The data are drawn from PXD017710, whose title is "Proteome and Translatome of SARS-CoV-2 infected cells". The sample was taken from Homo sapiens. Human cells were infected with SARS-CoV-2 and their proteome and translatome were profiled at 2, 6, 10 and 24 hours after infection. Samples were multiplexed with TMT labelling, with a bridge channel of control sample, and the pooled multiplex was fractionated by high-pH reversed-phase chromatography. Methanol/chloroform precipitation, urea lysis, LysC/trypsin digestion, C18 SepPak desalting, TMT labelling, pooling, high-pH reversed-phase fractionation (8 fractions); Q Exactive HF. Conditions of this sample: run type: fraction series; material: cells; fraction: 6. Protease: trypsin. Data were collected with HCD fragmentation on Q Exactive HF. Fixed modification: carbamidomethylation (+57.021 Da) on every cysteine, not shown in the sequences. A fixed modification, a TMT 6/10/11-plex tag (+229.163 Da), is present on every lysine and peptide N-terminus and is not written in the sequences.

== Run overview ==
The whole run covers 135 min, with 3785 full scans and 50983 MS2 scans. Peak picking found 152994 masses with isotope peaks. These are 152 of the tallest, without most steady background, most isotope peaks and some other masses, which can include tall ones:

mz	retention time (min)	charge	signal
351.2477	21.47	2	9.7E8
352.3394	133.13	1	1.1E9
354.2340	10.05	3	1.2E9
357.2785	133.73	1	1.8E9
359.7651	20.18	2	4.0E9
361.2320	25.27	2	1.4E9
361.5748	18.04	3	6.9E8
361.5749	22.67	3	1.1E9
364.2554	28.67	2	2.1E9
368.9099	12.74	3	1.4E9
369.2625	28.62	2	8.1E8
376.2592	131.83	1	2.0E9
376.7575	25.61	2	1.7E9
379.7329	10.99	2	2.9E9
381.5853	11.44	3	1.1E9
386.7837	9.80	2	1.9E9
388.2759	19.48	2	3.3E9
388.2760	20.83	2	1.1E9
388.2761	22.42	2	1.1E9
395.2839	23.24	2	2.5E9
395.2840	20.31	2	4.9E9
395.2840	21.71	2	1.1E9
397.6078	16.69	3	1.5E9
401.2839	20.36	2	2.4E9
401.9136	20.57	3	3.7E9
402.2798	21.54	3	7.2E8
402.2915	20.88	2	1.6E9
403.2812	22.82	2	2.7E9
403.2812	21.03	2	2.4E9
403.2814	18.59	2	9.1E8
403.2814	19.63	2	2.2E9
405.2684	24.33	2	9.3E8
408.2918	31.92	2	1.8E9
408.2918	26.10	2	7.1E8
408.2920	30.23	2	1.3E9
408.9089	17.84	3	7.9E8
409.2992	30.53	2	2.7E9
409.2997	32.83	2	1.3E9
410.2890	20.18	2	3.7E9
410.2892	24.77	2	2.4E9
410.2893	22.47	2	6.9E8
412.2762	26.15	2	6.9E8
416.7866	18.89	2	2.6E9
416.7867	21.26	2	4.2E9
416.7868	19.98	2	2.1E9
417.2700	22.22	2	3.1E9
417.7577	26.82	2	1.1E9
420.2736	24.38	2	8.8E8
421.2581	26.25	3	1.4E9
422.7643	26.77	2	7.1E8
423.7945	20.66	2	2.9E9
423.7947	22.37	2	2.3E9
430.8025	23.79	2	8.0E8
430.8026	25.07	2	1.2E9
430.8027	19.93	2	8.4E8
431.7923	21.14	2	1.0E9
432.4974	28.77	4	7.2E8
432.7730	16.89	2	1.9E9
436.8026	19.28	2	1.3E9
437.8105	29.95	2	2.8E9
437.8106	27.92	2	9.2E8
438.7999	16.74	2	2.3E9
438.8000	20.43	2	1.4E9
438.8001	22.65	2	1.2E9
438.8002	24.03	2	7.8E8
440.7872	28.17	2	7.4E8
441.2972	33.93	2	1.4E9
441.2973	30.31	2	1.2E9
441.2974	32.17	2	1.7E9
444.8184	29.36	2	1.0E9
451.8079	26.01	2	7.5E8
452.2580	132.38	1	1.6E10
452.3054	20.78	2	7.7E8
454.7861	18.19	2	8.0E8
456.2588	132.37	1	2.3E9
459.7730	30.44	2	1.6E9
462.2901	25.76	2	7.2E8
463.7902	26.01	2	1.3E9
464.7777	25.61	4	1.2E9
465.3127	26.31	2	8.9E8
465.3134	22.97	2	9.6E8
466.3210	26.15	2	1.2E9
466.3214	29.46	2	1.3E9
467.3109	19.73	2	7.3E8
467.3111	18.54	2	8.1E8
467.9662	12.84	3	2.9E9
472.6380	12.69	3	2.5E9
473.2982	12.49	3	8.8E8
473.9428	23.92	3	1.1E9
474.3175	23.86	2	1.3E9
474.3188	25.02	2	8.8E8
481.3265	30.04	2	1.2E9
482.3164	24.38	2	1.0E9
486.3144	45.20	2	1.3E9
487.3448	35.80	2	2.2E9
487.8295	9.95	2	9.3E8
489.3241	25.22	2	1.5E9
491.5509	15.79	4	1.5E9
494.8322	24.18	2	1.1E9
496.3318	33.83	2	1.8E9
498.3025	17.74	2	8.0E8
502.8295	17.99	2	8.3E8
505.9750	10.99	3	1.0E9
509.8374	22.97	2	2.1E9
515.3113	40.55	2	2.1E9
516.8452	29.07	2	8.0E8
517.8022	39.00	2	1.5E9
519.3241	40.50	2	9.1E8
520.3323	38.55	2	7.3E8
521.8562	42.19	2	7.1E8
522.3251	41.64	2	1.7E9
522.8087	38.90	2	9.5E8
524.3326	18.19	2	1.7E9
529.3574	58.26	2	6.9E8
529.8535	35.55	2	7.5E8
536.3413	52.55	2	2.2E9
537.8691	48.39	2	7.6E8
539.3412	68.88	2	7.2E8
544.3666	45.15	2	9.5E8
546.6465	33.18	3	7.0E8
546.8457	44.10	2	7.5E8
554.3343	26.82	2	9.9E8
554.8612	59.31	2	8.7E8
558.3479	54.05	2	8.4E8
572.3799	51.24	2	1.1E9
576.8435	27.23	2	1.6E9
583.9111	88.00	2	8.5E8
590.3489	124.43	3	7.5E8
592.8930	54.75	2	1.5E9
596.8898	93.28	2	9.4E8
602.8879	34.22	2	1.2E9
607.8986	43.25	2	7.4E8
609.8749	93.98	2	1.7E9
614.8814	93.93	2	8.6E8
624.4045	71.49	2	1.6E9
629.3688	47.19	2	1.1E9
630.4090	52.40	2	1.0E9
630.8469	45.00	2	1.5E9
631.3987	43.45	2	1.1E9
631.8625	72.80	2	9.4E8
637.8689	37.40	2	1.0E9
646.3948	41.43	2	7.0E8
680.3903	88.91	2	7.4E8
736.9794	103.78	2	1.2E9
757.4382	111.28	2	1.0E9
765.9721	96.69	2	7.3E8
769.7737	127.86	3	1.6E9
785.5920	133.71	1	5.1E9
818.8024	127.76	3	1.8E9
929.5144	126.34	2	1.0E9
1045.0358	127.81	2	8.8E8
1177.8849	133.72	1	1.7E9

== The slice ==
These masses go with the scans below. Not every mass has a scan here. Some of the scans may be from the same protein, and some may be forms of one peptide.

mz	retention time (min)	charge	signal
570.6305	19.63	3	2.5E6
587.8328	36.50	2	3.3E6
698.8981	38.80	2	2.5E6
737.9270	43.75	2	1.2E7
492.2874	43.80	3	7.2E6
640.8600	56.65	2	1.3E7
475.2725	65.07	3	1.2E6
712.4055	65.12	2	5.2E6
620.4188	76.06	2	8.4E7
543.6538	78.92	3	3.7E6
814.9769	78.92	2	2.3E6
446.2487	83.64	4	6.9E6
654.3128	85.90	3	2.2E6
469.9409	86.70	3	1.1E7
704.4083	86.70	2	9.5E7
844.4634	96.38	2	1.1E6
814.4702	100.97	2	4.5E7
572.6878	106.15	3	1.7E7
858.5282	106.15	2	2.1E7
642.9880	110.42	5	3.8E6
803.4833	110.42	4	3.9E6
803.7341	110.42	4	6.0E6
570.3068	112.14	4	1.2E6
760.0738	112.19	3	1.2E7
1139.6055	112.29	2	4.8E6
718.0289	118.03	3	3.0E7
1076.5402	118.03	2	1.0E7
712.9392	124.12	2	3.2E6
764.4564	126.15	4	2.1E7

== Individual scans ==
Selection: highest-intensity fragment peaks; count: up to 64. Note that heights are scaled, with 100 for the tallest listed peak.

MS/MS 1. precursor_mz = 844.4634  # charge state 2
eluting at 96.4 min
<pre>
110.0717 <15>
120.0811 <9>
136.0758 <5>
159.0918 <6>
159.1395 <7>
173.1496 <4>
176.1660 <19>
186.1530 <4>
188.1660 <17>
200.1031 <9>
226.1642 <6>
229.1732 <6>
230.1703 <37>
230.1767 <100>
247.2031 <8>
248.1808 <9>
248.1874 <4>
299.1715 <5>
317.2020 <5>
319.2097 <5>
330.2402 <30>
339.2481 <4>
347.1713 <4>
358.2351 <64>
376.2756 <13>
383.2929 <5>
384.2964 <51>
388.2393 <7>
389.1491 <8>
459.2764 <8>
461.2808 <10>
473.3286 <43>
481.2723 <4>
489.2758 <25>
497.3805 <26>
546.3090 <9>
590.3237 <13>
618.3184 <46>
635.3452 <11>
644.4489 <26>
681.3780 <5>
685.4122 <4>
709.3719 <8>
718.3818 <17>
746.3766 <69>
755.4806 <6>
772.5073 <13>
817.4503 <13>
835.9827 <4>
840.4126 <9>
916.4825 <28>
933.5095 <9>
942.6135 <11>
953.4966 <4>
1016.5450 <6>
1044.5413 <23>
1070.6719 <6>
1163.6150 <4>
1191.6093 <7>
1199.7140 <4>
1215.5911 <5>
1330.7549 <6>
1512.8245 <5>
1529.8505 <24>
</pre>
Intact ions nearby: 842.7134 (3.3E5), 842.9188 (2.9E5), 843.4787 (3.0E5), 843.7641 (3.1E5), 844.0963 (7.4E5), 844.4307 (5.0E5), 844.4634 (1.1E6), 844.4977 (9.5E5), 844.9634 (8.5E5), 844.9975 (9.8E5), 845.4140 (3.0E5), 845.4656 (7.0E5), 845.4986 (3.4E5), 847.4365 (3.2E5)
Peak assignments: y1 +K = 376.2756, y2 +P = 473.3286, b1 +S = 317.2020, b2 +A = 388.2393, b3 +A = 459.2764, b4 +S = 546.3090, b5 +Y = 709.3719, b6 +M = 840.4126, b7 +L = 953.4966, b9 +FD = 1215.5911, y6-H2O++ = 481.2723, a5 = 681.3780, Imm-F = 120.0811, Imm-Y = 136.0758, tag ion = 230.1703
Sequence: SAASYMLFDPK (90%)
From: Endoplasmic reticulum protein SC65 (P3H4, Q92791)

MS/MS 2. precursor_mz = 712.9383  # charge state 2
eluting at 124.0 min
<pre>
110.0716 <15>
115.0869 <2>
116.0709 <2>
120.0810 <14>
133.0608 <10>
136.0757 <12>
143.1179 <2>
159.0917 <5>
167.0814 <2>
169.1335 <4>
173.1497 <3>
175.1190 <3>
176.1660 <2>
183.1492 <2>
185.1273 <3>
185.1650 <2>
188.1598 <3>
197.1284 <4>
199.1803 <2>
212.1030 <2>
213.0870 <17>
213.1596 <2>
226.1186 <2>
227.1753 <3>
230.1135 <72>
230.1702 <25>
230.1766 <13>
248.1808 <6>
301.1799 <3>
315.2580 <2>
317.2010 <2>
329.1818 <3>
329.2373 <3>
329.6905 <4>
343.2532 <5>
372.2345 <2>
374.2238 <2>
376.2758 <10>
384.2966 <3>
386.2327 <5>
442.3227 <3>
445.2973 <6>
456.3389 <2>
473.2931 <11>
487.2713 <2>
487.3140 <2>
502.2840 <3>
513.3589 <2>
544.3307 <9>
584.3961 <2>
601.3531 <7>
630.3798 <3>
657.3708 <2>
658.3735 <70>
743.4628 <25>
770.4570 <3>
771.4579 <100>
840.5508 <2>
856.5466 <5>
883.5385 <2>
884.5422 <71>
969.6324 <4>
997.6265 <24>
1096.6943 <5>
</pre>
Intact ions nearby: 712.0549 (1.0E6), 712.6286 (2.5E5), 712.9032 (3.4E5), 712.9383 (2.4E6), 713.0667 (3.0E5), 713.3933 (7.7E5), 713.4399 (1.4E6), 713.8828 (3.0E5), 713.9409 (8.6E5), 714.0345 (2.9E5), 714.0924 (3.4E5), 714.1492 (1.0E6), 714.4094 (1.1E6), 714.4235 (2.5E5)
Peak assignments: y1 +N = 133.0608, y2 +P = 230.1135, y3 +V = 329.1818, b1 +S = 317.2010, b2 +G = 374.2238, b3 +V = 473.2931, b4 +A = 544.3307, b5 +G = 601.3531, b6 +G = 658.3735, b7 +I = 771.4579, b8 +L = 884.5422, b9 +L = 997.6265, b10 +V = 1096.6943, y2-H2O = 212.1030, y2-NH3 = 213.0870, a3 = 445.2973, a6 = 630.3798, a7 = 743.4628, a8 = 856.5466, a9 = 969.6324, internal-VP-CO = 169.1335, internal-LV-CO = 185.1650, internal-VP = 197.1284, internal-IL-CO = 199.1803, internal-LV = 213.1596, internal-IL = 227.1753, tag ion = 230.1702
Sequence: SGVAGGILLVVPN (99%)
From: Glutaminase kidney isoform, mitochondrial (GLS, O94925)

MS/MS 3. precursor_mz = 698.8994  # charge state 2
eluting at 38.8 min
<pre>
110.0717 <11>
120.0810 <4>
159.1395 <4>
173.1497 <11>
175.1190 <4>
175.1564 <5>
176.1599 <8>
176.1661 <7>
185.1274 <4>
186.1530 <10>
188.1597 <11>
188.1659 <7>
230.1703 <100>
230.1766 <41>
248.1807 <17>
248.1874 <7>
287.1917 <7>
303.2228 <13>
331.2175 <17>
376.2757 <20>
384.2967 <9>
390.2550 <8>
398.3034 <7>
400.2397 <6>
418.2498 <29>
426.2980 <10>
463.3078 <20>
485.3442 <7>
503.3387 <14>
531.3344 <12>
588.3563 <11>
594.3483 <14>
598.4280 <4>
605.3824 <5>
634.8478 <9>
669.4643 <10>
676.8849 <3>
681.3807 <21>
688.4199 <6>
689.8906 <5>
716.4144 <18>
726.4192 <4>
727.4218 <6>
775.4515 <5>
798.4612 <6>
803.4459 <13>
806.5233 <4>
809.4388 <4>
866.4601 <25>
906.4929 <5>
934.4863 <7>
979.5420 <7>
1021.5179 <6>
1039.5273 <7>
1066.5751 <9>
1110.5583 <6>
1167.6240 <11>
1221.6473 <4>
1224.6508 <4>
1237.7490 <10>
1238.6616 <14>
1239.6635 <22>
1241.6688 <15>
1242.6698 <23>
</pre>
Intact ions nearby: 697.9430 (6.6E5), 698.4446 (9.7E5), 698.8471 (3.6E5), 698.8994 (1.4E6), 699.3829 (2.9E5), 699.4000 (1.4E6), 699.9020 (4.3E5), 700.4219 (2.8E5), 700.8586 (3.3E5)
Peak assignments: y1 +K = 376.2757, y2 +S = 463.3078, y3 +M = 594.3483, y4 +S = 681.3807, y5 +Q = 809.4388, y6 +G = 866.4601, y7 +L = 979.5420, y8 +S = 1066.5751, b1 +T = 331.2175, b2 +S = 418.2498, b3 +L = 531.3344, b4 +G = 588.3563, b5 +Q = 716.4144, b6 +S = 803.4459, b7 +M = 934.4863, b8 +S = 1021.5179, b2-H2O = 400.2397, a1 = 303.2228, a2 = 390.2550, a3 = 503.3387, a5 = 688.4199, a6 = 775.4515, a7 = 906.4929, p-H2O++ = 689.8906, tag ion = 230.1703
Sequence: TSLGQSMSK (99%)
From: Kinesin-like protein KIF1B (KIF1B, O60333)

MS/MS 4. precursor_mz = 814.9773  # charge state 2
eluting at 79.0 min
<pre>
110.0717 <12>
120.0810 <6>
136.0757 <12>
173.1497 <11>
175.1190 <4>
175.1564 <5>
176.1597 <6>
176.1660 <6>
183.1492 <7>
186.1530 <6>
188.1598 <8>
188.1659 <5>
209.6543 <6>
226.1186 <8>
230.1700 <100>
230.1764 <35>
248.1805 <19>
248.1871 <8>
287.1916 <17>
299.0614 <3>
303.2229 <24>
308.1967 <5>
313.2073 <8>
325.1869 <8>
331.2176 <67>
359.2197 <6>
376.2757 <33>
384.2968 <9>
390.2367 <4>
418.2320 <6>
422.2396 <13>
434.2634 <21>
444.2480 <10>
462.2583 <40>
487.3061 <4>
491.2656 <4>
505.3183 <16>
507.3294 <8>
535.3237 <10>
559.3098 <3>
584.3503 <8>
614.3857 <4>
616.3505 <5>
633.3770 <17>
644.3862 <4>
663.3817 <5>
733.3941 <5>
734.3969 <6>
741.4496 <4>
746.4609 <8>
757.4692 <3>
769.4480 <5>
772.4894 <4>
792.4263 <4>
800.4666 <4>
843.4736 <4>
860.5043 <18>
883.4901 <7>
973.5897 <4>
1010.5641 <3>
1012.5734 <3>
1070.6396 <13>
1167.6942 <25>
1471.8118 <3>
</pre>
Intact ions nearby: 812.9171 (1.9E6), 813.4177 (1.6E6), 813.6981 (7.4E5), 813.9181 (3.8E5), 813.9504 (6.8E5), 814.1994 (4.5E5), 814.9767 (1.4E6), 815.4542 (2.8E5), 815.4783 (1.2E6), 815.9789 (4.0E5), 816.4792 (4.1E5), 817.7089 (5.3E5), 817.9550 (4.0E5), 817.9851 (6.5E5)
Peak assignments: y1 +K = 376.2757, y2 +E = 505.3183, y3 +Q = 633.3770, y4 +L = 746.4609, y5 +N = 860.5043, y6 +I = 973.5897, y7 +P = 1070.6396, y8 +P = 1167.6942, y8++ = 584.3503, b1 +T = 331.2176, b2 +M = 462.2583, b3 +P = 559.3098, b5 +PI = 769.4480, b6 +N = 883.4901, y2-H2O = 487.3061, y3-NH3 = 616.3505, y5-NH3 = 843.4736, y5-NH3++ = 422.2396, b2-H2O = 444.2480, a1 = 303.2229, a2 = 434.2634, a5 = 741.4496, internal-PPI = 308.1967, internal-PIN = 325.1869, internal-PPINL = 535.3237, internal-PPINLQ = 663.3817, tag ion = 230.1700
Sequence: TMPPINLQEK (99%)
From: Enhancer of mRNA-decapping protein 4 (EDC4, Q6P2E9)

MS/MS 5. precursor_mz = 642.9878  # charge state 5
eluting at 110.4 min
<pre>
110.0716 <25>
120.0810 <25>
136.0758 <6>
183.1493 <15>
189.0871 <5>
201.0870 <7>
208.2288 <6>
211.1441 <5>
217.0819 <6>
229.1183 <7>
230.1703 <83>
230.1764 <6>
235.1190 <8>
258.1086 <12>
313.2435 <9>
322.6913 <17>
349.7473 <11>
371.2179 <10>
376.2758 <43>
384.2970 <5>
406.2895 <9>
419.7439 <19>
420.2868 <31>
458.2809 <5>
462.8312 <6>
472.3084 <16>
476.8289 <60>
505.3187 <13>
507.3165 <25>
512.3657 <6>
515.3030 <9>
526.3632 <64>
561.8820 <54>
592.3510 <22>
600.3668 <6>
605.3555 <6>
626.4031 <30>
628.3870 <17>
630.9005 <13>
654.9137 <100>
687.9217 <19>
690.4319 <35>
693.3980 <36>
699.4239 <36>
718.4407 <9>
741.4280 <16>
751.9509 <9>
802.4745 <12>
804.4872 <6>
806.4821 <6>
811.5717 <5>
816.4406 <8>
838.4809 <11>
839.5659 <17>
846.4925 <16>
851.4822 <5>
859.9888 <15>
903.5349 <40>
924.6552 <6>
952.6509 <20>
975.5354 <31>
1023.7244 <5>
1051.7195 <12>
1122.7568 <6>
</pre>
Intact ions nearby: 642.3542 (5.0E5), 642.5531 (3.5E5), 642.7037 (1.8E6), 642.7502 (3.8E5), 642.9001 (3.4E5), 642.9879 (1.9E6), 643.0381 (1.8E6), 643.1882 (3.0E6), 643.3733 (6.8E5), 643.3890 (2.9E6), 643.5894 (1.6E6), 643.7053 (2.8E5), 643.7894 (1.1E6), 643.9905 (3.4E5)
Peak assignments: y1 +K = 376.2758, y2 +E = 505.3187, y3 +S = 592.3510, y4 +T = 693.3980, y5 +I = 806.4821, y6 +P = 903.5349, y7++ +K = 630.9005, y8++ +N = 687.9217, y9++ +Q = 751.9509, y10++ +T = 802.4745, y11++ +D = 859.9888, b5 = 839.5659, b5++ = 420.2868, b6 +I = 952.6509, b6++ = 476.8289, b7 +V = 1051.7195, b7++ = 526.3632, b8 +A = 1122.7568, b8++ = 561.8820, b9++ +E = 626.4031, b10++ +G = 654.9137, b11++ +A = 690.4319, b13++ +ID = 804.4872, y11-NH3++ = 851.4822, b14-NH3++ = 846.4925, a5 = 811.5717, a6 = 924.6552, a7 = 1023.7244, internal-PI-CO = 183.1493, internal-TS = 189.0871, internal-AE = 201.0870, internal-PI = 211.1441, internal-DT = 217.0819, internal-ID = 229.1183, internal-AEG = 258.1086, internal-NK = 472.3084, internal-QNK = 600.3668, tag ion = 230.1703
Sequence: RLNIIIVAEGAIDTQNKPITSEK (99%)
From: ATP-dependent 6-phosphofructokinase, platelet type (PFKP, Q01813)

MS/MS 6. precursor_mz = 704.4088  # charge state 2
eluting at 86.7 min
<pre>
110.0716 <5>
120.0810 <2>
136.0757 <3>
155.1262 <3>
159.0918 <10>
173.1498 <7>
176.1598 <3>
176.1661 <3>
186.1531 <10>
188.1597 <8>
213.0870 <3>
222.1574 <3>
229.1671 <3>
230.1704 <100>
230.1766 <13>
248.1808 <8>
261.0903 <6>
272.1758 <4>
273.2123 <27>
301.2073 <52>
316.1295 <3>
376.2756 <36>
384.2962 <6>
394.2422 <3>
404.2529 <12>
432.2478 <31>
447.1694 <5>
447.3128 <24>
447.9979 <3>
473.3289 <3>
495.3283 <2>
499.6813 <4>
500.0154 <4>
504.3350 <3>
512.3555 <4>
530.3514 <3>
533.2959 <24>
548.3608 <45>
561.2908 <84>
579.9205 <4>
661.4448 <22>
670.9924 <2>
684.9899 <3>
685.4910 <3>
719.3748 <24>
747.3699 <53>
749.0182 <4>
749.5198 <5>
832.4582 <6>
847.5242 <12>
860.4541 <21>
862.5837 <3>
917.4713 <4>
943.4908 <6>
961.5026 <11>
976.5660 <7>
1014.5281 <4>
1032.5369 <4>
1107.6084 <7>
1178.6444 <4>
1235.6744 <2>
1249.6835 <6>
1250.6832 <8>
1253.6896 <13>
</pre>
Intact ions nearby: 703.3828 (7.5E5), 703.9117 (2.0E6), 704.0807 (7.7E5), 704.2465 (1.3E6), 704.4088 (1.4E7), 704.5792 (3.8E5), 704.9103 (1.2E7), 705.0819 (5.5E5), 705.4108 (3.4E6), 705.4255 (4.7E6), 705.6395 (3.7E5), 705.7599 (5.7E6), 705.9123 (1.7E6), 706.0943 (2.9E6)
Peak assignments: y1 +K = 376.2756, y2 +A = 447.3128, y3 +T = 548.3608, y4 +I = 661.4448, y5 +W = 847.5242, y6 +E = 976.5660, y7 +M = 1107.6084, b1 +A = 301.2073, b2 +M = 432.2478, b3 +E = 561.2908, b4 +W = 747.3699, b5 +I = 860.4541, b6 +T = 961.5026, b7 +A = 1032.5369, y3-H2O = 530.3514, b6-H2O = 943.4908, b7-H2O = 1014.5281, a1 = 273.2123, a2 = 404.2529, a3 = 533.2959, a4 = 719.3748, a5 = 832.4582, internal-ME = 261.0903, internal-EW = 316.1295, internal-MEW = 447.1694, Imm-W = 159.0918, tag ion = 230.1704
Sequence: AMEWITAK (99%)
From: ATP-dependent 6-phosphofructokinase, platelet type (PFKP, Q01813)

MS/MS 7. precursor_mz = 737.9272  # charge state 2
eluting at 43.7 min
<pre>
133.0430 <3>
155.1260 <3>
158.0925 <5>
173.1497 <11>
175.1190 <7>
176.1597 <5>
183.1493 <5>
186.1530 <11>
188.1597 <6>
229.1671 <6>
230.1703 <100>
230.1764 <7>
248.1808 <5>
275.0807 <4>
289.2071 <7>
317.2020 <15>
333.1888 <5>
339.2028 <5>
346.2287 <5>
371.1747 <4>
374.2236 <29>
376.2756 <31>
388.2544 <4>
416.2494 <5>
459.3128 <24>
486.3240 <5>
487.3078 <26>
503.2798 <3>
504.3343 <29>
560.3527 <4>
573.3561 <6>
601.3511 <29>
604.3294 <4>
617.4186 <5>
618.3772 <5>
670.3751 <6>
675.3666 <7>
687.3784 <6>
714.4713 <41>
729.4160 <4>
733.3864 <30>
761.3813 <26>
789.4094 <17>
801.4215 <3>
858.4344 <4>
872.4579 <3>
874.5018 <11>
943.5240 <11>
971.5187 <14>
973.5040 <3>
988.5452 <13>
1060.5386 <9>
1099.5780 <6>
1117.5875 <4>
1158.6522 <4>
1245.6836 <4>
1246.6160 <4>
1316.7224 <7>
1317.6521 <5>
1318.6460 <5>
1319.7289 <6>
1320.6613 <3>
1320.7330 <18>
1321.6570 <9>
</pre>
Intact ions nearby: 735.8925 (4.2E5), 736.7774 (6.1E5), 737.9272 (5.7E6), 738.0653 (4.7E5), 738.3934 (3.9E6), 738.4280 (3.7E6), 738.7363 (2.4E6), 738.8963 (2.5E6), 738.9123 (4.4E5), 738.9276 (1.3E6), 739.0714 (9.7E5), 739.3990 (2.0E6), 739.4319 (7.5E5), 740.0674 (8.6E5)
Peak assignments: y1 +K = 376.2756, y2 +Q = 504.3343, y3 +I = 617.4186, y4 +P = 714.4713, y5 +C = 874.5018, y6 +N = 988.5452, y8 +GI = 1158.6522, b1 +S = 317.2020, b2 +G = 374.2236, b3 +I = 487.3078, b4 +N = 601.3511, b5 +C = 761.3813, b6 +P = 858.4344, b7 +I = 971.5187, b8 +Q = 1099.5780, y2-H2O = 486.3240, a1 = 289.2071, a2 = 346.2287, a3 = 459.3128, a4 = 573.3561, a5 = 733.3864, a7 = 943.5240, p-NH3++ = 729.4160, internal-NC = 275.0807, internal-PIQ = 339.2028, internal-CPI = 371.1747, Imm-C(cam) = 133.0430, tag ion = 230.1703
Sequence: SGINCPIQK (99%)
From: NPC intracellular cholesterol transporter 2 (NPC2, P61916)

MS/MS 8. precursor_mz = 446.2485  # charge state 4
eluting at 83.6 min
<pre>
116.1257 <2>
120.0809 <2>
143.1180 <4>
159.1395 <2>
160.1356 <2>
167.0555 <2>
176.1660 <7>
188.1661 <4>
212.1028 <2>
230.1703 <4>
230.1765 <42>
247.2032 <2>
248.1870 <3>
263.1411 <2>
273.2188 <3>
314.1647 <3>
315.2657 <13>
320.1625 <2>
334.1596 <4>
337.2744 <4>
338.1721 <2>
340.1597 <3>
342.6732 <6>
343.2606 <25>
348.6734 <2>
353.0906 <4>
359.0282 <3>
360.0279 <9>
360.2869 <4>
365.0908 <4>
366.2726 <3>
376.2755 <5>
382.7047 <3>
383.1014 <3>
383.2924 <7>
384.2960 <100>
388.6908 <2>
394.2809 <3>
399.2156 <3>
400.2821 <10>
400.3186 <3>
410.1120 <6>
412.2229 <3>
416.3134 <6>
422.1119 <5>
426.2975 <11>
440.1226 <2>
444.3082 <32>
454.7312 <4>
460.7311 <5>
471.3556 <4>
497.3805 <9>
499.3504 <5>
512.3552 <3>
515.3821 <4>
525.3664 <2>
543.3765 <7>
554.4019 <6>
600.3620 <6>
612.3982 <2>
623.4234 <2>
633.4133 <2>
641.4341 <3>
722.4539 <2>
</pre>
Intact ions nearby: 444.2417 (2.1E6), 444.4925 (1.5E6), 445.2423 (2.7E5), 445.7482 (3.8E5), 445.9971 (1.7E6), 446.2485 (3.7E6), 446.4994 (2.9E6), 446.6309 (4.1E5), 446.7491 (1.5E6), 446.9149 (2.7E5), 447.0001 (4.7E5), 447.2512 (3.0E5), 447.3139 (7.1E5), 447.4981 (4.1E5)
Peak assignments: nothing assigned
Sequence: none found

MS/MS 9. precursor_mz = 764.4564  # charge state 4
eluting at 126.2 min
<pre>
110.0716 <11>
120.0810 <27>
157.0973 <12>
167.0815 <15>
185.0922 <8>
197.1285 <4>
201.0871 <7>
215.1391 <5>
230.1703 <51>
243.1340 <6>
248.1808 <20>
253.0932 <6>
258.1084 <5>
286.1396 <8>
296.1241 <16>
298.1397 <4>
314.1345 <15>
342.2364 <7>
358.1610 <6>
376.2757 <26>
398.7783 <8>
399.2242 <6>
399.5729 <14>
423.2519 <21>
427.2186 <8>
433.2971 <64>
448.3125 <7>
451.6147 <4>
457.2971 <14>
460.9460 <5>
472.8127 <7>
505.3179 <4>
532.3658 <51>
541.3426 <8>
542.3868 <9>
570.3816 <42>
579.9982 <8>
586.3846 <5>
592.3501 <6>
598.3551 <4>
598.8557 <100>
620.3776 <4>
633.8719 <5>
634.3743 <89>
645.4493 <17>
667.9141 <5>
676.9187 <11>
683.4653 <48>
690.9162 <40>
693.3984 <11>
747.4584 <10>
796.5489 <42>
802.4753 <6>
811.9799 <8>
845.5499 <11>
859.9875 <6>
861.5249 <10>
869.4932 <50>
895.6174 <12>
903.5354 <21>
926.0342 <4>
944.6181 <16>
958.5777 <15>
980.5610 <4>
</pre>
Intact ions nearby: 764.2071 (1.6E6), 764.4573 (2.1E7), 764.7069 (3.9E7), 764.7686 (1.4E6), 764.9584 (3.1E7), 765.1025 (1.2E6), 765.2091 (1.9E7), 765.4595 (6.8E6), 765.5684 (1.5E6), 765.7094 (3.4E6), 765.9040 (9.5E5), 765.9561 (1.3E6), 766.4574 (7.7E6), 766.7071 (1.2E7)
Against scan 5, the neutral mass is about 156.11 Da lighter. The peaks in common include that scan's y1, y2, y3, y4, y6, y10++ and y11++. Shifted by that mass: scan 5's b5 to 683.4653 (b4 here), b6 to 796.5489 (b5 here), b7 to 895.6174 (b6 here).
Peak assignments: y1 +K = 376.2757, y2 +E = 505.3179, y3 +S = 592.3501, y4 +T = 693.3984, y6 +PI = 903.5354, y10++ = 802.4753, y11++ +D = 859.9875, y14++ +GAI = 980.5610, b2 +LN = 457.2971, b3 +I = 570.3816, b4 +I = 683.4653, b5 +I = 796.5489, b6 +V = 895.6174, a3 = 542.3868, internal-AEG = 258.1084, internal-PITS = 399.2242, tag ion = 230.1703
Sequence: LNIIIVAEGAIDTQNKPITSEK (99%)
From: ATP-dependent 6-phosphofructokinase, platelet type (PFKP, Q01813)

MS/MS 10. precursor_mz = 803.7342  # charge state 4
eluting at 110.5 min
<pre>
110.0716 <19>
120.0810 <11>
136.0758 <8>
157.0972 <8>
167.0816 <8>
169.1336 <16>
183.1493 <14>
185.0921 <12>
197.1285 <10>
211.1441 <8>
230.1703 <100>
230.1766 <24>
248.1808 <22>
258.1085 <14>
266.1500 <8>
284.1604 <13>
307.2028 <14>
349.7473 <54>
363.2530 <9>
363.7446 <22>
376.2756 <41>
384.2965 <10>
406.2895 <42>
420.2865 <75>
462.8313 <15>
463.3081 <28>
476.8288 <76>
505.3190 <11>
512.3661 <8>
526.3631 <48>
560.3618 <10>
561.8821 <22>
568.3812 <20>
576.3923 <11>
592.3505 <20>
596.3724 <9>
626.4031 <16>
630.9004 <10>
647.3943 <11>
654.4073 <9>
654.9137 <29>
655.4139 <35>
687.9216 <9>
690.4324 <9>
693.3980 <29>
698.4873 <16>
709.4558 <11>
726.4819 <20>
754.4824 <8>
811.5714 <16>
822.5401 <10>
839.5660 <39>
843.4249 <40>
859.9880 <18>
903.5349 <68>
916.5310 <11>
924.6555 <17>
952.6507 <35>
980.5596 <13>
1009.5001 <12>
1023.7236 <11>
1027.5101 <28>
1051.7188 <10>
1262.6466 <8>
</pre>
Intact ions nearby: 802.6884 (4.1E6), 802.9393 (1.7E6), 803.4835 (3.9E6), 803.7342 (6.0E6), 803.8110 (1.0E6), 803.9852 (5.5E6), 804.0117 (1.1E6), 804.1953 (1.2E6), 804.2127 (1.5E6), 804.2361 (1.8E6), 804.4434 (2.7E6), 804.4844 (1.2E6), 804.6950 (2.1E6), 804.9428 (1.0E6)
Peak assignments: y1 +K = 376.2756, y2 +E = 505.3190, y3 +S = 592.3505, y4 +T = 693.3980, y6 +PI = 903.5349, y7++ +K = 630.9004, y8++ +N = 687.9216, y11++ +DTQ = 859.9880, y12++ +I = 916.5310, y14++ +GA = 980.5596, b3++ +RLN = 307.2028, b4 +I = 726.4819, b4++ = 363.7446, b5 +I = 839.5660, b5++ = 420.2865, b6 +I = 952.6507, b6++ = 476.8288, b7 +V = 1051.7188, b7++ = 526.3631, b8++ +A = 561.8821, b9++ +E = 626.4031, b10++ +G = 654.9137, b11++ +A = 690.4324, b3-NH3 = 596.3724, b4-NH3 = 709.4558, b5-NH3 = 822.5401, a4 = 698.4873, a5 = 811.5714, a6 = 924.6555, a7 = 1023.7236, internal-PI-CO = 183.1493, internal-PI = 211.1441, internal-AEG = 258.1085, tag ion = 230.1703, b10++ M+1 = 655.4139
Sequence: RLNIIIVAEGAIDTQNKPITSEK selected as M+1 (99%)
From: ATP-dependent 6-phosphofructokinase, platelet type (PFKP, Q01813)

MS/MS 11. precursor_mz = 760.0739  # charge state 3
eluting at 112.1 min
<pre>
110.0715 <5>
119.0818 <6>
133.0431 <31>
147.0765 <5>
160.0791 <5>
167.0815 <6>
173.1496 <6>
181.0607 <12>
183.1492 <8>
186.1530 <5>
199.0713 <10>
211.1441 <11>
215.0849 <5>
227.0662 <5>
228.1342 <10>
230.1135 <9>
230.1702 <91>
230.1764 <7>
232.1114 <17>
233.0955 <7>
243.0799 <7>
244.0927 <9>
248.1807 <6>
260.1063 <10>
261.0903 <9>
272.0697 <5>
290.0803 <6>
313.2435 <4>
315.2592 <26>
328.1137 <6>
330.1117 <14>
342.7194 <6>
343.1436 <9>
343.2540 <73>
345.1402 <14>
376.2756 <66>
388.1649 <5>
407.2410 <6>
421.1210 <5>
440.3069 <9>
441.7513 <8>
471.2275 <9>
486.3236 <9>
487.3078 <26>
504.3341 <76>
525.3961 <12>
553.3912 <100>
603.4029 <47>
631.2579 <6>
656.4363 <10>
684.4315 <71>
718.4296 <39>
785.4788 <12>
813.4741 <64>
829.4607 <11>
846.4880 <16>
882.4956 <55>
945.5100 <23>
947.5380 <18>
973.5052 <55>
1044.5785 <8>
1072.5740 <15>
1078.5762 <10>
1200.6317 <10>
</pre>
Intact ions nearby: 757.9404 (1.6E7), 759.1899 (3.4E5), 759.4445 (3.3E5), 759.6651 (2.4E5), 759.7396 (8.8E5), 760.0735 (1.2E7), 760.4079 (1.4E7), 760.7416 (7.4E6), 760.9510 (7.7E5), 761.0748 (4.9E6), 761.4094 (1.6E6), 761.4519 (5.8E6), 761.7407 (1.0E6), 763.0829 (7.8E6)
Peak assignments: y1 +K = 376.2756, y2 +Q = 504.3341, y3 +V = 603.4029, y4 +D = 718.4296, y5 +Q = 846.4880, y6 +T = 947.5380, y7 +M = 1078.5762, b1 +L = 343.2540, b2 +P = 440.3069, b3 +L = 553.3912, b4 +M = 684.4315, b5 +E = 813.4741, b6 +C = 973.5052, b7 +V = 1072.5740, b8 +Q = 1200.6317, y2-H2O = 486.3236, y2-NH3 = 487.3078, y5-NH3 = 829.4607, a1 = 315.2592, a3 = 525.3961, a4 = 656.4363, a5 = 785.4788, a6 = 945.5100, a7 = 1044.5785, internal-PL-CO = 183.1492, internal-PL = 211.1441, internal-MT-H2O = 215.0849, internal-VQ = 228.1342, internal-TQ = 230.1135, internal-CV-CO = 232.1114, internal-MT = 233.0955, internal-ME-H2O = 243.0799, internal-QD = 244.0927, internal-CV = 260.1063, internal-ME = 261.0903, internal-EC-H2O = 272.0697, internal-EC = 290.0803, internal-TQD = 345.1402, internal-CVQ = 388.1649, internal-MEC = 421.1210, internal-PLME = 471.2275, internal-PLMEC = 631.2579, Imm-C(cam) = 133.0431, tag ion = 230.1702
Sequence: LPLMECVQMTQDVQK (99%)
From: ATP-dependent 6-phosphofructokinase, platelet type (PFKP, Q01813)

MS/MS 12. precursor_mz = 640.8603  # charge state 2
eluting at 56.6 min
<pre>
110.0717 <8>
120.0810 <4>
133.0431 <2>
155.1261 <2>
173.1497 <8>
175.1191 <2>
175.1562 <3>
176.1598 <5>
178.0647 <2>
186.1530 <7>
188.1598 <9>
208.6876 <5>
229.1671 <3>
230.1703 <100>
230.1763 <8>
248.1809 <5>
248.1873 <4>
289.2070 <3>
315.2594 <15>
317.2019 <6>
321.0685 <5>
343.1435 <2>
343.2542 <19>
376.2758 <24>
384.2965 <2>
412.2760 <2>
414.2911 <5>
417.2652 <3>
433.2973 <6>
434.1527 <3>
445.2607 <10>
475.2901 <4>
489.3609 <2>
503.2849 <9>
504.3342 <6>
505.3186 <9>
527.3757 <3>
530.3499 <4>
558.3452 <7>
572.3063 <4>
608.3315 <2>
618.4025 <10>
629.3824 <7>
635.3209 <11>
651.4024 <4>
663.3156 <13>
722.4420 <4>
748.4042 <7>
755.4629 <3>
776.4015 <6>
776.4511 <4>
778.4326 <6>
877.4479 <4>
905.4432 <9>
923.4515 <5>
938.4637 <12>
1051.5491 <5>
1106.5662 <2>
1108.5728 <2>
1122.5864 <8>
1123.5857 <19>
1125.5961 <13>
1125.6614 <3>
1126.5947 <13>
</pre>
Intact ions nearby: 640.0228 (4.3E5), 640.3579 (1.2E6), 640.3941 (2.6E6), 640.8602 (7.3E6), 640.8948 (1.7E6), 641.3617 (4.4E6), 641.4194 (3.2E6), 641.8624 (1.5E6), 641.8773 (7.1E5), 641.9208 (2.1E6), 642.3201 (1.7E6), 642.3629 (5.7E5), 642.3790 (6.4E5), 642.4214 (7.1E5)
Peak assignments: y1 +K = 376.2758, y2 +G = 433.2973, y5 +TPM(ox) = 778.4326, y6 +C = 938.4637, b1 +I = 343.2542, b2 +C = 503.2849, b6 = 905.4432, a1 = 315.2594, a2 = 475.2901, a6 = 877.4479, Imm-C(cam) = 133.0431, tag ion = 230.1703
Sequence: ICTPM(ox)GK (90%)
From: Prokineticin-2 (PROK2, Q9HC23)

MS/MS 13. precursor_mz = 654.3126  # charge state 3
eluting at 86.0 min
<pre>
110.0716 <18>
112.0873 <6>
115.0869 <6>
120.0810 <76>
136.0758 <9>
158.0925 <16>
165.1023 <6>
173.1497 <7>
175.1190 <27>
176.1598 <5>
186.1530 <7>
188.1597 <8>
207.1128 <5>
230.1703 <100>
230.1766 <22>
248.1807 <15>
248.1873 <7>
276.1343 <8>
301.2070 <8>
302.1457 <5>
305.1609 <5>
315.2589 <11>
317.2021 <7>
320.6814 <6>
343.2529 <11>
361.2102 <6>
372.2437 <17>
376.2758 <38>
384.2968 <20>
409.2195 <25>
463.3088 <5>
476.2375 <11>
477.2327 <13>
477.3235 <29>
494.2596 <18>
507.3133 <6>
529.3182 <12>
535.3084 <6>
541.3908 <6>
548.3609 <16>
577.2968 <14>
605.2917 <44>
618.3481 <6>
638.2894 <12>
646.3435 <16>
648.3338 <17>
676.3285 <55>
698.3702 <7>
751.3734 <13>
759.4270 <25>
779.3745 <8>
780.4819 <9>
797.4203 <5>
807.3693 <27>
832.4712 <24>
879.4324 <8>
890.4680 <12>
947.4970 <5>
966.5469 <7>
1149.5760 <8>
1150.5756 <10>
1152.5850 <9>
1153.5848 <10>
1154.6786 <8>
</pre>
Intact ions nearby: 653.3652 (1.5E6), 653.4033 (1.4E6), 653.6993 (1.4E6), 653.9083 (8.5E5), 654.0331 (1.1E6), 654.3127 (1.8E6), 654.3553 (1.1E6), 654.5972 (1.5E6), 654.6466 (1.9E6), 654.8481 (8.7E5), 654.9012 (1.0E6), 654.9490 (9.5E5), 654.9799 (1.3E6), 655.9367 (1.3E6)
Peak assignments: y1 +R = 175.1190, y3 +SF = 409.2195, y5 +ND = 638.2894, y6 +I = 751.3734, y7 +Q = 879.4324, b1 +S = 317.2021, b2 +C = 477.2327, b3 +Q = 605.2917, b4 +A = 676.3285, b5 +M = 807.3693, y1-NH3 = 158.0925, y2-NH3 = 305.1609, a3 = 577.2968, a4 = 648.3338, a5 = 779.3745, Imm-R-NH3 = 112.0873, Imm-F = 120.0810, tag ion = 230.1703
Sequence: SCQAMFQQINDSFR (99%)
From: Enhancer of mRNA-decapping protein 4 (EDC4, Q6P2E9)

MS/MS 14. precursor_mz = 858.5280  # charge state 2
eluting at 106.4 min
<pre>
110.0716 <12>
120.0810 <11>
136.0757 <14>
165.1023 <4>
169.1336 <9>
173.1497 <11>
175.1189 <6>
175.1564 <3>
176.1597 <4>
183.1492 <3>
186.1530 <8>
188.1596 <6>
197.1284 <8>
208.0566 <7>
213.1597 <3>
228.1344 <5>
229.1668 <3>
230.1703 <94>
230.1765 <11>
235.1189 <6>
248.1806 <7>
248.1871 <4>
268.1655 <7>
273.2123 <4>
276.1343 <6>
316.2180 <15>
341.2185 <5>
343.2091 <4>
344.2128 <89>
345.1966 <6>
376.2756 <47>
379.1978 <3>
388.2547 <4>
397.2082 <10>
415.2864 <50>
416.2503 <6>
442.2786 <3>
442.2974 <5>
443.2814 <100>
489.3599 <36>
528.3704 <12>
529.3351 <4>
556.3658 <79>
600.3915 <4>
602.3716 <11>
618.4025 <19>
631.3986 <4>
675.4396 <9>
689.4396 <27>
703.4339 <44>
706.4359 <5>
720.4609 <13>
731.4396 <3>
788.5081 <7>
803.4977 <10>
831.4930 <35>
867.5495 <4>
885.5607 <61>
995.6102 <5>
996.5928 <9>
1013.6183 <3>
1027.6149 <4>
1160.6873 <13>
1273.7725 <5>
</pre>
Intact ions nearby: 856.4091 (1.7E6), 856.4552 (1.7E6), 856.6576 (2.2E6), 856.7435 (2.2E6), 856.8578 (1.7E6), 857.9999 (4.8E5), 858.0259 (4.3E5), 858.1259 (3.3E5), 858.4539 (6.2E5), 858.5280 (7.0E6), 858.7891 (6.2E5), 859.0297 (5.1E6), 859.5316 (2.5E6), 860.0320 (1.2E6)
Peak assignments: y1 +K = 376.2756, y2 +L = 489.3599, y3 +E = 618.4025, y4 +A = 689.4396, y5 +V = 788.5081, y6 +P = 885.5607, y7 +Q = 1013.6183, y8 +F = 1160.6873, y9 +I = 1273.7725, b1 +N = 344.2128, b2 +V = 443.2814, b3 +I = 556.3658, b4 +F = 703.4339, b5 +Q = 831.4930, b7 +PV = 1027.6149, y3-H2O = 600.3915, y6-H2O = 867.5495, y7-H2O = 995.6102, y7-NH3 = 996.5928, a1 = 316.2180, a2 = 415.2864, a3 = 528.3704, a4 = 675.4396, a5 = 803.4977, internal-PV-CO = 169.1336, internal-PV = 197.1284, internal-VI = 213.1597, internal-PVA = 268.1655, internal-FQ = 276.1343, internal-PVAE = 397.2082, Imm-F = 120.0810, tag ion = 230.1703
Sequence: NVIFQPVAELK (99%)
From: ATP-dependent 6-phosphofructokinase, platelet type (PFKP, Q01813)

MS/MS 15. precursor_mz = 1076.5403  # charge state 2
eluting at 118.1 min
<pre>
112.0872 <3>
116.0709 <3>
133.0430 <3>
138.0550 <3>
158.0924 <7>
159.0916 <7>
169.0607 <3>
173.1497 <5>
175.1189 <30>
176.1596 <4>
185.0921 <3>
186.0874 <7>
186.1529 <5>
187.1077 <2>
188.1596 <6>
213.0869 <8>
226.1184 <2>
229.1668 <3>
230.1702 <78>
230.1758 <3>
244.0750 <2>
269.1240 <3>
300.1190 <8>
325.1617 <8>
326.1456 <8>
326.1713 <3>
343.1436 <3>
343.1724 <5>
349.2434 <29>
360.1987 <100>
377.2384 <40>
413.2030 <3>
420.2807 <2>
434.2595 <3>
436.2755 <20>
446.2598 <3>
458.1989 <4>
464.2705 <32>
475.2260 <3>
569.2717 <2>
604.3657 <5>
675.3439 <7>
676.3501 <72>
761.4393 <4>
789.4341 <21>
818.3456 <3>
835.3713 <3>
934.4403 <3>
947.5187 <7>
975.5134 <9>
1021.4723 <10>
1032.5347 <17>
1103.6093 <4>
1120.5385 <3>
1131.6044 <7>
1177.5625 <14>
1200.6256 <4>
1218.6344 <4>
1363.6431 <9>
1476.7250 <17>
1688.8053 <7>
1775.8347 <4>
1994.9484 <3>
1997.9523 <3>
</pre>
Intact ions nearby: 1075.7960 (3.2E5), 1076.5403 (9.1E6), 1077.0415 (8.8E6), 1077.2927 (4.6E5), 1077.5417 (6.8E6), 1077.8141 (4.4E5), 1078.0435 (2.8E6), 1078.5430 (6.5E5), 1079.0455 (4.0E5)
Peak assignments: y1 +R = 175.1189, y3 +GQ = 360.1987, y4 +D = 475.2260, y6 +TV = 675.3439, y7 +C = 835.3713, y8 +V = 934.4403, y9 +S = 1021.4723, y10 +V = 1120.5385, y11 +G = 1177.5625, y12 +W = 1363.6431, y13 +L = 1476.7250, y15 +PD = 1688.8053, y16 +S = 1775.8347, b1 +F = 377.2384, b2 +S = 464.2705, b4 +PD = 676.3501, b5 +L = 789.4341, b6 +W = 975.5134, b7 +G = 1032.5347, b8 +V = 1131.6044, b9 +S = 1218.6344, y1-NH3 = 158.0924, y3-NH3 = 343.1724, y4-NH3 = 458.1989, y7-NH3 = 818.3456, b2-H2O = 446.2598, b9-H2O = 1200.6256, a1 = 349.2434, a2 = 436.2755, a5 = 761.4393, a6 = 947.5187, a8 = 1103.6093, internal-SP = 185.0921, internal-GQ = 186.0874, internal-VS = 187.1077, internal-PD = 213.0869, internal-SPD = 300.1190, internal-PDL = 326.1713, internal-SPDL = 413.2030, internal-PDLWG = 569.2717, Imm-R-NH3 = 112.0872, Imm-C(cam) = 133.0430, Imm-W = 159.0916, tag ion = 230.1702
Sequence: FSPDLWGVSVCTVDGQR (99%)
From: Glutaminase kidney isoform, mitochondrial (GLS, O94925)

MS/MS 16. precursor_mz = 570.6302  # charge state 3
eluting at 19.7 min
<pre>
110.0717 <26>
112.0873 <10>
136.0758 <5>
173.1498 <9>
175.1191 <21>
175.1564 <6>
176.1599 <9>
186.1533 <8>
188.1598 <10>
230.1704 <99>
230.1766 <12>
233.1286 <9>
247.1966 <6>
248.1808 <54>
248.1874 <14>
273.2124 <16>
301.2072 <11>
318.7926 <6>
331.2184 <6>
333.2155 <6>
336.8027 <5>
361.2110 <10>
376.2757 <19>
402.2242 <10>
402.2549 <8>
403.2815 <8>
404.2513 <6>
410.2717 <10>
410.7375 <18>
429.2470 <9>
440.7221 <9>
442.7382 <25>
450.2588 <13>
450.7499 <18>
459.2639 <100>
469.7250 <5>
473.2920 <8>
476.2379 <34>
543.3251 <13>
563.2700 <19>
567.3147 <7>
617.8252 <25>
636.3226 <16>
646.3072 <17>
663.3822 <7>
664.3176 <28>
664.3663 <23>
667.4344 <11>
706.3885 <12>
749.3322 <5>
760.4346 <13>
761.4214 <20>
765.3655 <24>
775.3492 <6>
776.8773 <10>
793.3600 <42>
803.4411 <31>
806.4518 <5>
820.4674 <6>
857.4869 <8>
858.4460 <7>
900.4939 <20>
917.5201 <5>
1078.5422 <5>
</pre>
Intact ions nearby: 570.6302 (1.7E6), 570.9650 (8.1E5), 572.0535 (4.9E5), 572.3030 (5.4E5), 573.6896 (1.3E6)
Peak assignments: y1 +R = 175.1191, y2 +R = 331.2184, y6 = 803.4411, y6++ = 402.2242, y7 +P = 900.4939, y7++ = 450.7499, b1 +M = 361.2110, b3 +SD = 563.2700, b4 +T = 664.3176, b4-H2O = 646.3072, a1 = 333.2155, a4 = 636.3226, Imm-R-NH3 = 112.0873, tag ion = 230.1704
Sequence: MSDTGSPGMQRRR selected as M+2 (90%)
From: Kinesin-like protein KIF1B (KIF1B, O60333)

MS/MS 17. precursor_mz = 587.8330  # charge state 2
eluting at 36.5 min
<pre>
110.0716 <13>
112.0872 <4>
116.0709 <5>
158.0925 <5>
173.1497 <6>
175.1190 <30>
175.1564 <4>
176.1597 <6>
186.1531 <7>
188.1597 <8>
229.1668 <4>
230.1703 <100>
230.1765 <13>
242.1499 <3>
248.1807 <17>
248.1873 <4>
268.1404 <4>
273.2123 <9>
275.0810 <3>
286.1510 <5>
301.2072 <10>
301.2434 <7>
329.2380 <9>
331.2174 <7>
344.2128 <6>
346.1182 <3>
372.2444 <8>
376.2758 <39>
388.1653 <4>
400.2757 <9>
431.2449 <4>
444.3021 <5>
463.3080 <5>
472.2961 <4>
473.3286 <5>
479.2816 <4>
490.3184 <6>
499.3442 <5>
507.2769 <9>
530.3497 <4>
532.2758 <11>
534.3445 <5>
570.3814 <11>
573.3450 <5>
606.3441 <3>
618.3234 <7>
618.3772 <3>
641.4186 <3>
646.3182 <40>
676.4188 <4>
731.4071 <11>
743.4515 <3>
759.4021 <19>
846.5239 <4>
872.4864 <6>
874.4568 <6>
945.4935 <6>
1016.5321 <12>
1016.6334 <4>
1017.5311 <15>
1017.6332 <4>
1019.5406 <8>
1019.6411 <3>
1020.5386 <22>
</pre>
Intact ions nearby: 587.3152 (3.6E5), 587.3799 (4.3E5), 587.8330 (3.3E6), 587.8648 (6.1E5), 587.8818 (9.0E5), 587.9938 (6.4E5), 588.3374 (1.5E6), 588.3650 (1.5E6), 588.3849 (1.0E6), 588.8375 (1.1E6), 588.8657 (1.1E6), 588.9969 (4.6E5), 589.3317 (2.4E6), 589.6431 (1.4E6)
Peak assignments: y1 +R = 175.1190, y7 = 874.4568, b1 +A = 301.2072, b2 +A = 372.2444, b3 +C = 532.2758, b4 +N = 646.3182, b5 +L = 759.4021, b6 +L = 872.4864, y1-NH3 = 158.0925, y2-NH3 = 286.1510, a1 = 273.2123, a4 = 618.3234, a5 = 731.4071, internal-ACN = 346.1182, internal-CNL = 388.1653, Imm-R-NH3 = 112.0872, tag ion = 230.1703
Sequence: AACNLLQR (99%)
From: ATP-dependent 6-phosphofructokinase, platelet type (PFKP, Q01813)

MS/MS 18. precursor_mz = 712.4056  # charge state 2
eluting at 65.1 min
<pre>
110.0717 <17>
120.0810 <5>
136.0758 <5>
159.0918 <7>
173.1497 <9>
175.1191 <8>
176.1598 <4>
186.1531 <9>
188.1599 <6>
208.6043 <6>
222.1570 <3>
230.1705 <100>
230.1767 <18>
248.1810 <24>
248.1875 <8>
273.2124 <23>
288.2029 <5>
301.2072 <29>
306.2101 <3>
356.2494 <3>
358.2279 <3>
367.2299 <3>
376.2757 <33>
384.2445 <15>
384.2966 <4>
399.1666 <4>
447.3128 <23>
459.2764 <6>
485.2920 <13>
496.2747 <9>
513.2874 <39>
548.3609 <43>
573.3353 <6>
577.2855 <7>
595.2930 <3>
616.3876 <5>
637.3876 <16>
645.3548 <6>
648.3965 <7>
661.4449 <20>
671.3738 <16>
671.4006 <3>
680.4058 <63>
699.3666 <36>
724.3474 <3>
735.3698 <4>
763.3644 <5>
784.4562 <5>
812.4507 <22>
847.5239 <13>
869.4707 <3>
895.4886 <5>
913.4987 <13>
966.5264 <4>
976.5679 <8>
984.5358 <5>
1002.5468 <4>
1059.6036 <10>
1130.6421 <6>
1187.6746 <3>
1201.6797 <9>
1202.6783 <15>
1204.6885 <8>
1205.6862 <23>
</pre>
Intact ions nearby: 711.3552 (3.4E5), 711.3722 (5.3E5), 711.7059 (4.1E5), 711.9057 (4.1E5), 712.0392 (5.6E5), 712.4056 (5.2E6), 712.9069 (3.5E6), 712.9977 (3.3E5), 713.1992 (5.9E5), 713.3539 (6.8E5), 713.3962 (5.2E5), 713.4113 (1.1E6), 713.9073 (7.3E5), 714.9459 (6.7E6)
Relative to scan 6, this peptide measures about 15.99 Da heavier. Recurring here: that scan's b1, y1, y2, y3, y4, y5 and y6. Moved by the same mass: that scan's b3 to 577.2855, b4 to 763.3644.
Peak assignments: y1 +K = 376.2757, y2 +A = 447.3128, y3 +T = 548.3609, y4 +I = 661.4449, y5 +W = 847.5239, y6 +E = 976.5679, b1 +A = 301.2072, b3 +M(ox)E = 577.2855, b4 +W = 763.3644, y7-CH4SO = 1059.6036, b2-CH4SO = 384.2445, b3-CH4SO = 513.2874, b4-CH4SO = 699.3666, b5-CH4SO = 812.4507, b6-CH4SO = 913.4987, b7-CH4SO = 984.5358, a1 = 273.2124, a4 = 735.3698, p-CH4SO++ = 680.4058, Imm-W = 159.0918, tag ion = 230.1705
Sequence: AM(ox)EWITAK (99%)
From: ATP-dependent 6-phosphofructokinase, platelet type (PFKP, Q01813)

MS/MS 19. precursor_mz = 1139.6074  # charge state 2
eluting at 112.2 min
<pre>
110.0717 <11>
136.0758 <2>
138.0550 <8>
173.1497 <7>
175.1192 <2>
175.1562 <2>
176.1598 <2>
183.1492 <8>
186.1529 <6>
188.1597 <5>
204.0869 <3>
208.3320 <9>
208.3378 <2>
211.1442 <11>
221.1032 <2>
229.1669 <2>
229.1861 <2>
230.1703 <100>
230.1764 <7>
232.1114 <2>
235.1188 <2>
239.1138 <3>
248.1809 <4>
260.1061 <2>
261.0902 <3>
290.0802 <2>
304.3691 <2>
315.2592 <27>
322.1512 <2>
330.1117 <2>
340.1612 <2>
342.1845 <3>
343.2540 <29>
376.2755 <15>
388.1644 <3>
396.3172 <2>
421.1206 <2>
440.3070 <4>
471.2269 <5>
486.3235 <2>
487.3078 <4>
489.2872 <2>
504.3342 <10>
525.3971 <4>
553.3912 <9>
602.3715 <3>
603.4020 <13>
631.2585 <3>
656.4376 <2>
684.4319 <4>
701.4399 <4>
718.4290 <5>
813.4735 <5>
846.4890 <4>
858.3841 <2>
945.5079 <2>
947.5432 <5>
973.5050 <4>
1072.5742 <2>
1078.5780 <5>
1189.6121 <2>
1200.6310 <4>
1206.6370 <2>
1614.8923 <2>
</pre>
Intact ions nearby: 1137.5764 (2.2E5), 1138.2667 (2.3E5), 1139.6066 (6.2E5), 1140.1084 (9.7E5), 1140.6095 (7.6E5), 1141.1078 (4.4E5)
Same neutral mass as scan 11, in a different charge state and at about the same time. Recurring here: scan 11's b8, y1, y2, y3, y4, y5, y6 and y7.
Peak assignments: y1 +K = 376.2755, y2 +Q = 504.3342, y3 +V = 603.4020, y4 +D = 718.4290, y5 +Q = 846.4890, y6 +T = 947.5432, y7 +M = 1078.5780, y8 +Q = 1206.6370, b1 +L = 343.2540, b2 +P = 440.3070, b3 +L = 553.3912, b4 +M = 684.4319, b5 +E = 813.4735, b6 +C = 973.5050, b7 +V = 1072.5742, b8 +Q = 1200.6310, y2-H2O = 486.3235, y2-NH3 = 487.3078, y8-NH3 = 1189.6121, a1 = 315.2592, a3 = 525.3971, a4 = 656.4376, a6 = 945.5079, internal-PLM = 342.1845, internal-CVQ = 388.1644, internal-MEC = 421.1206, internal-PLME = 471.2269, internal-PLMEC = 631.2585, tag ion = 230.1703
Sequence: LPLMECVQMTQDVQK (99%)
From: ATP-dependent 6-phosphofructokinase, platelet type (PFKP, Q01813)

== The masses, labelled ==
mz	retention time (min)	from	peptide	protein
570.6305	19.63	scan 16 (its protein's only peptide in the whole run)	MSDTGSPGMQRRR selected as M+2	KIF1B (rests on one peptide)
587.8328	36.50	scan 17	AACNLLQR	PFKP
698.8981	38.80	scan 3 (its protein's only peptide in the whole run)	TSLGQSMSK	KIF1B (rests on one peptide)
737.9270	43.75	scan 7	SGINCPIQK	NPC2
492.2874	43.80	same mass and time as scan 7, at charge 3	SGINCPIQK	NPC2
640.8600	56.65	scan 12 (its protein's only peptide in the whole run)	ICTPM(ox)GK	PROK2 (rests on one peptide)
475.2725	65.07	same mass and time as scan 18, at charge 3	AM(ox)EWITAK	PFKP
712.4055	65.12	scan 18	AM(ox)EWITAK	PFKP
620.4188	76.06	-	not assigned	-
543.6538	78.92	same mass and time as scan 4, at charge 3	TMPPINLQEK	EDC4
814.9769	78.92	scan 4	TMPPINLQEK	EDC4
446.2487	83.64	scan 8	not assigned	-
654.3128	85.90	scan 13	SCQAMFQQINDSFR	EDC4
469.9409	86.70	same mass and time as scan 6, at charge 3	AMEWITAK	PFKP
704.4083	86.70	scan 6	AMEWITAK	PFKP
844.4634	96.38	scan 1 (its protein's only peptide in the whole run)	SAASYMLFDPK	P3H4 (rests on one peptide)
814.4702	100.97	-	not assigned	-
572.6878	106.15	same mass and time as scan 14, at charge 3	NVIFQPVAELK	PFKP
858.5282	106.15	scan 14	NVIFQPVAELK	PFKP
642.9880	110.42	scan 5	RLNIIIVAEGAIDTQNKPITSEK	PFKP
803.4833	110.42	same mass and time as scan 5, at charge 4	RLNIIIVAEGAIDTQNKPITSEK	PFKP
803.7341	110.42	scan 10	RLNIIIVAEGAIDTQNKPITSEK selected as M+1	PFKP
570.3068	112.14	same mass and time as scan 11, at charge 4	LPLMECVQMTQDVQK	PFKP
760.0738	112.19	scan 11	LPLMECVQMTQDVQK	PFKP
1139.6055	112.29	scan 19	LPLMECVQMTQDVQK	PFKP
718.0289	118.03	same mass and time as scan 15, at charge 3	FSPDLWGVSVCTVDGQR	GLS
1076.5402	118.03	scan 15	FSPDLWGVSVCTVDGQR	GLS
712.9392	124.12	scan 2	SGVAGGILLVVPN	GLS
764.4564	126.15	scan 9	LNIIIVAEGAIDTQNKPITSEK	PFKP

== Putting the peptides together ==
- Scans 2 and 15: 2 peptides of Glutaminase kidney isoform, mitochondrial (GLS, O94925). These scans cover residues 256-272 and 482-494 of its 669 residues.
- Scans 3 and 16: 2 peptides of Kinesin-like protein KIF1B (KIF1B, O60333). These scans cover residues 1241-1249 and 1449-1461 of its 1816 residues.
- Scans 4 and 13: 2 peptides of Enhancer of mRNA-decapping protein 4 (EDC4, Q6P2E9). These scans cover residues 68-77 and 1129-1142 of its 1401 residues.
- Scans 5, 6, 9, 10, 11, 14, 17, 18 and 19: 6 peptides of ATP-dependent 6-phosphofructokinase, platelet type (PFKP, Q01813). These scans cover residues 110-117, 265-287, 355-369, 693-700 and 726-736 of its 784 residues.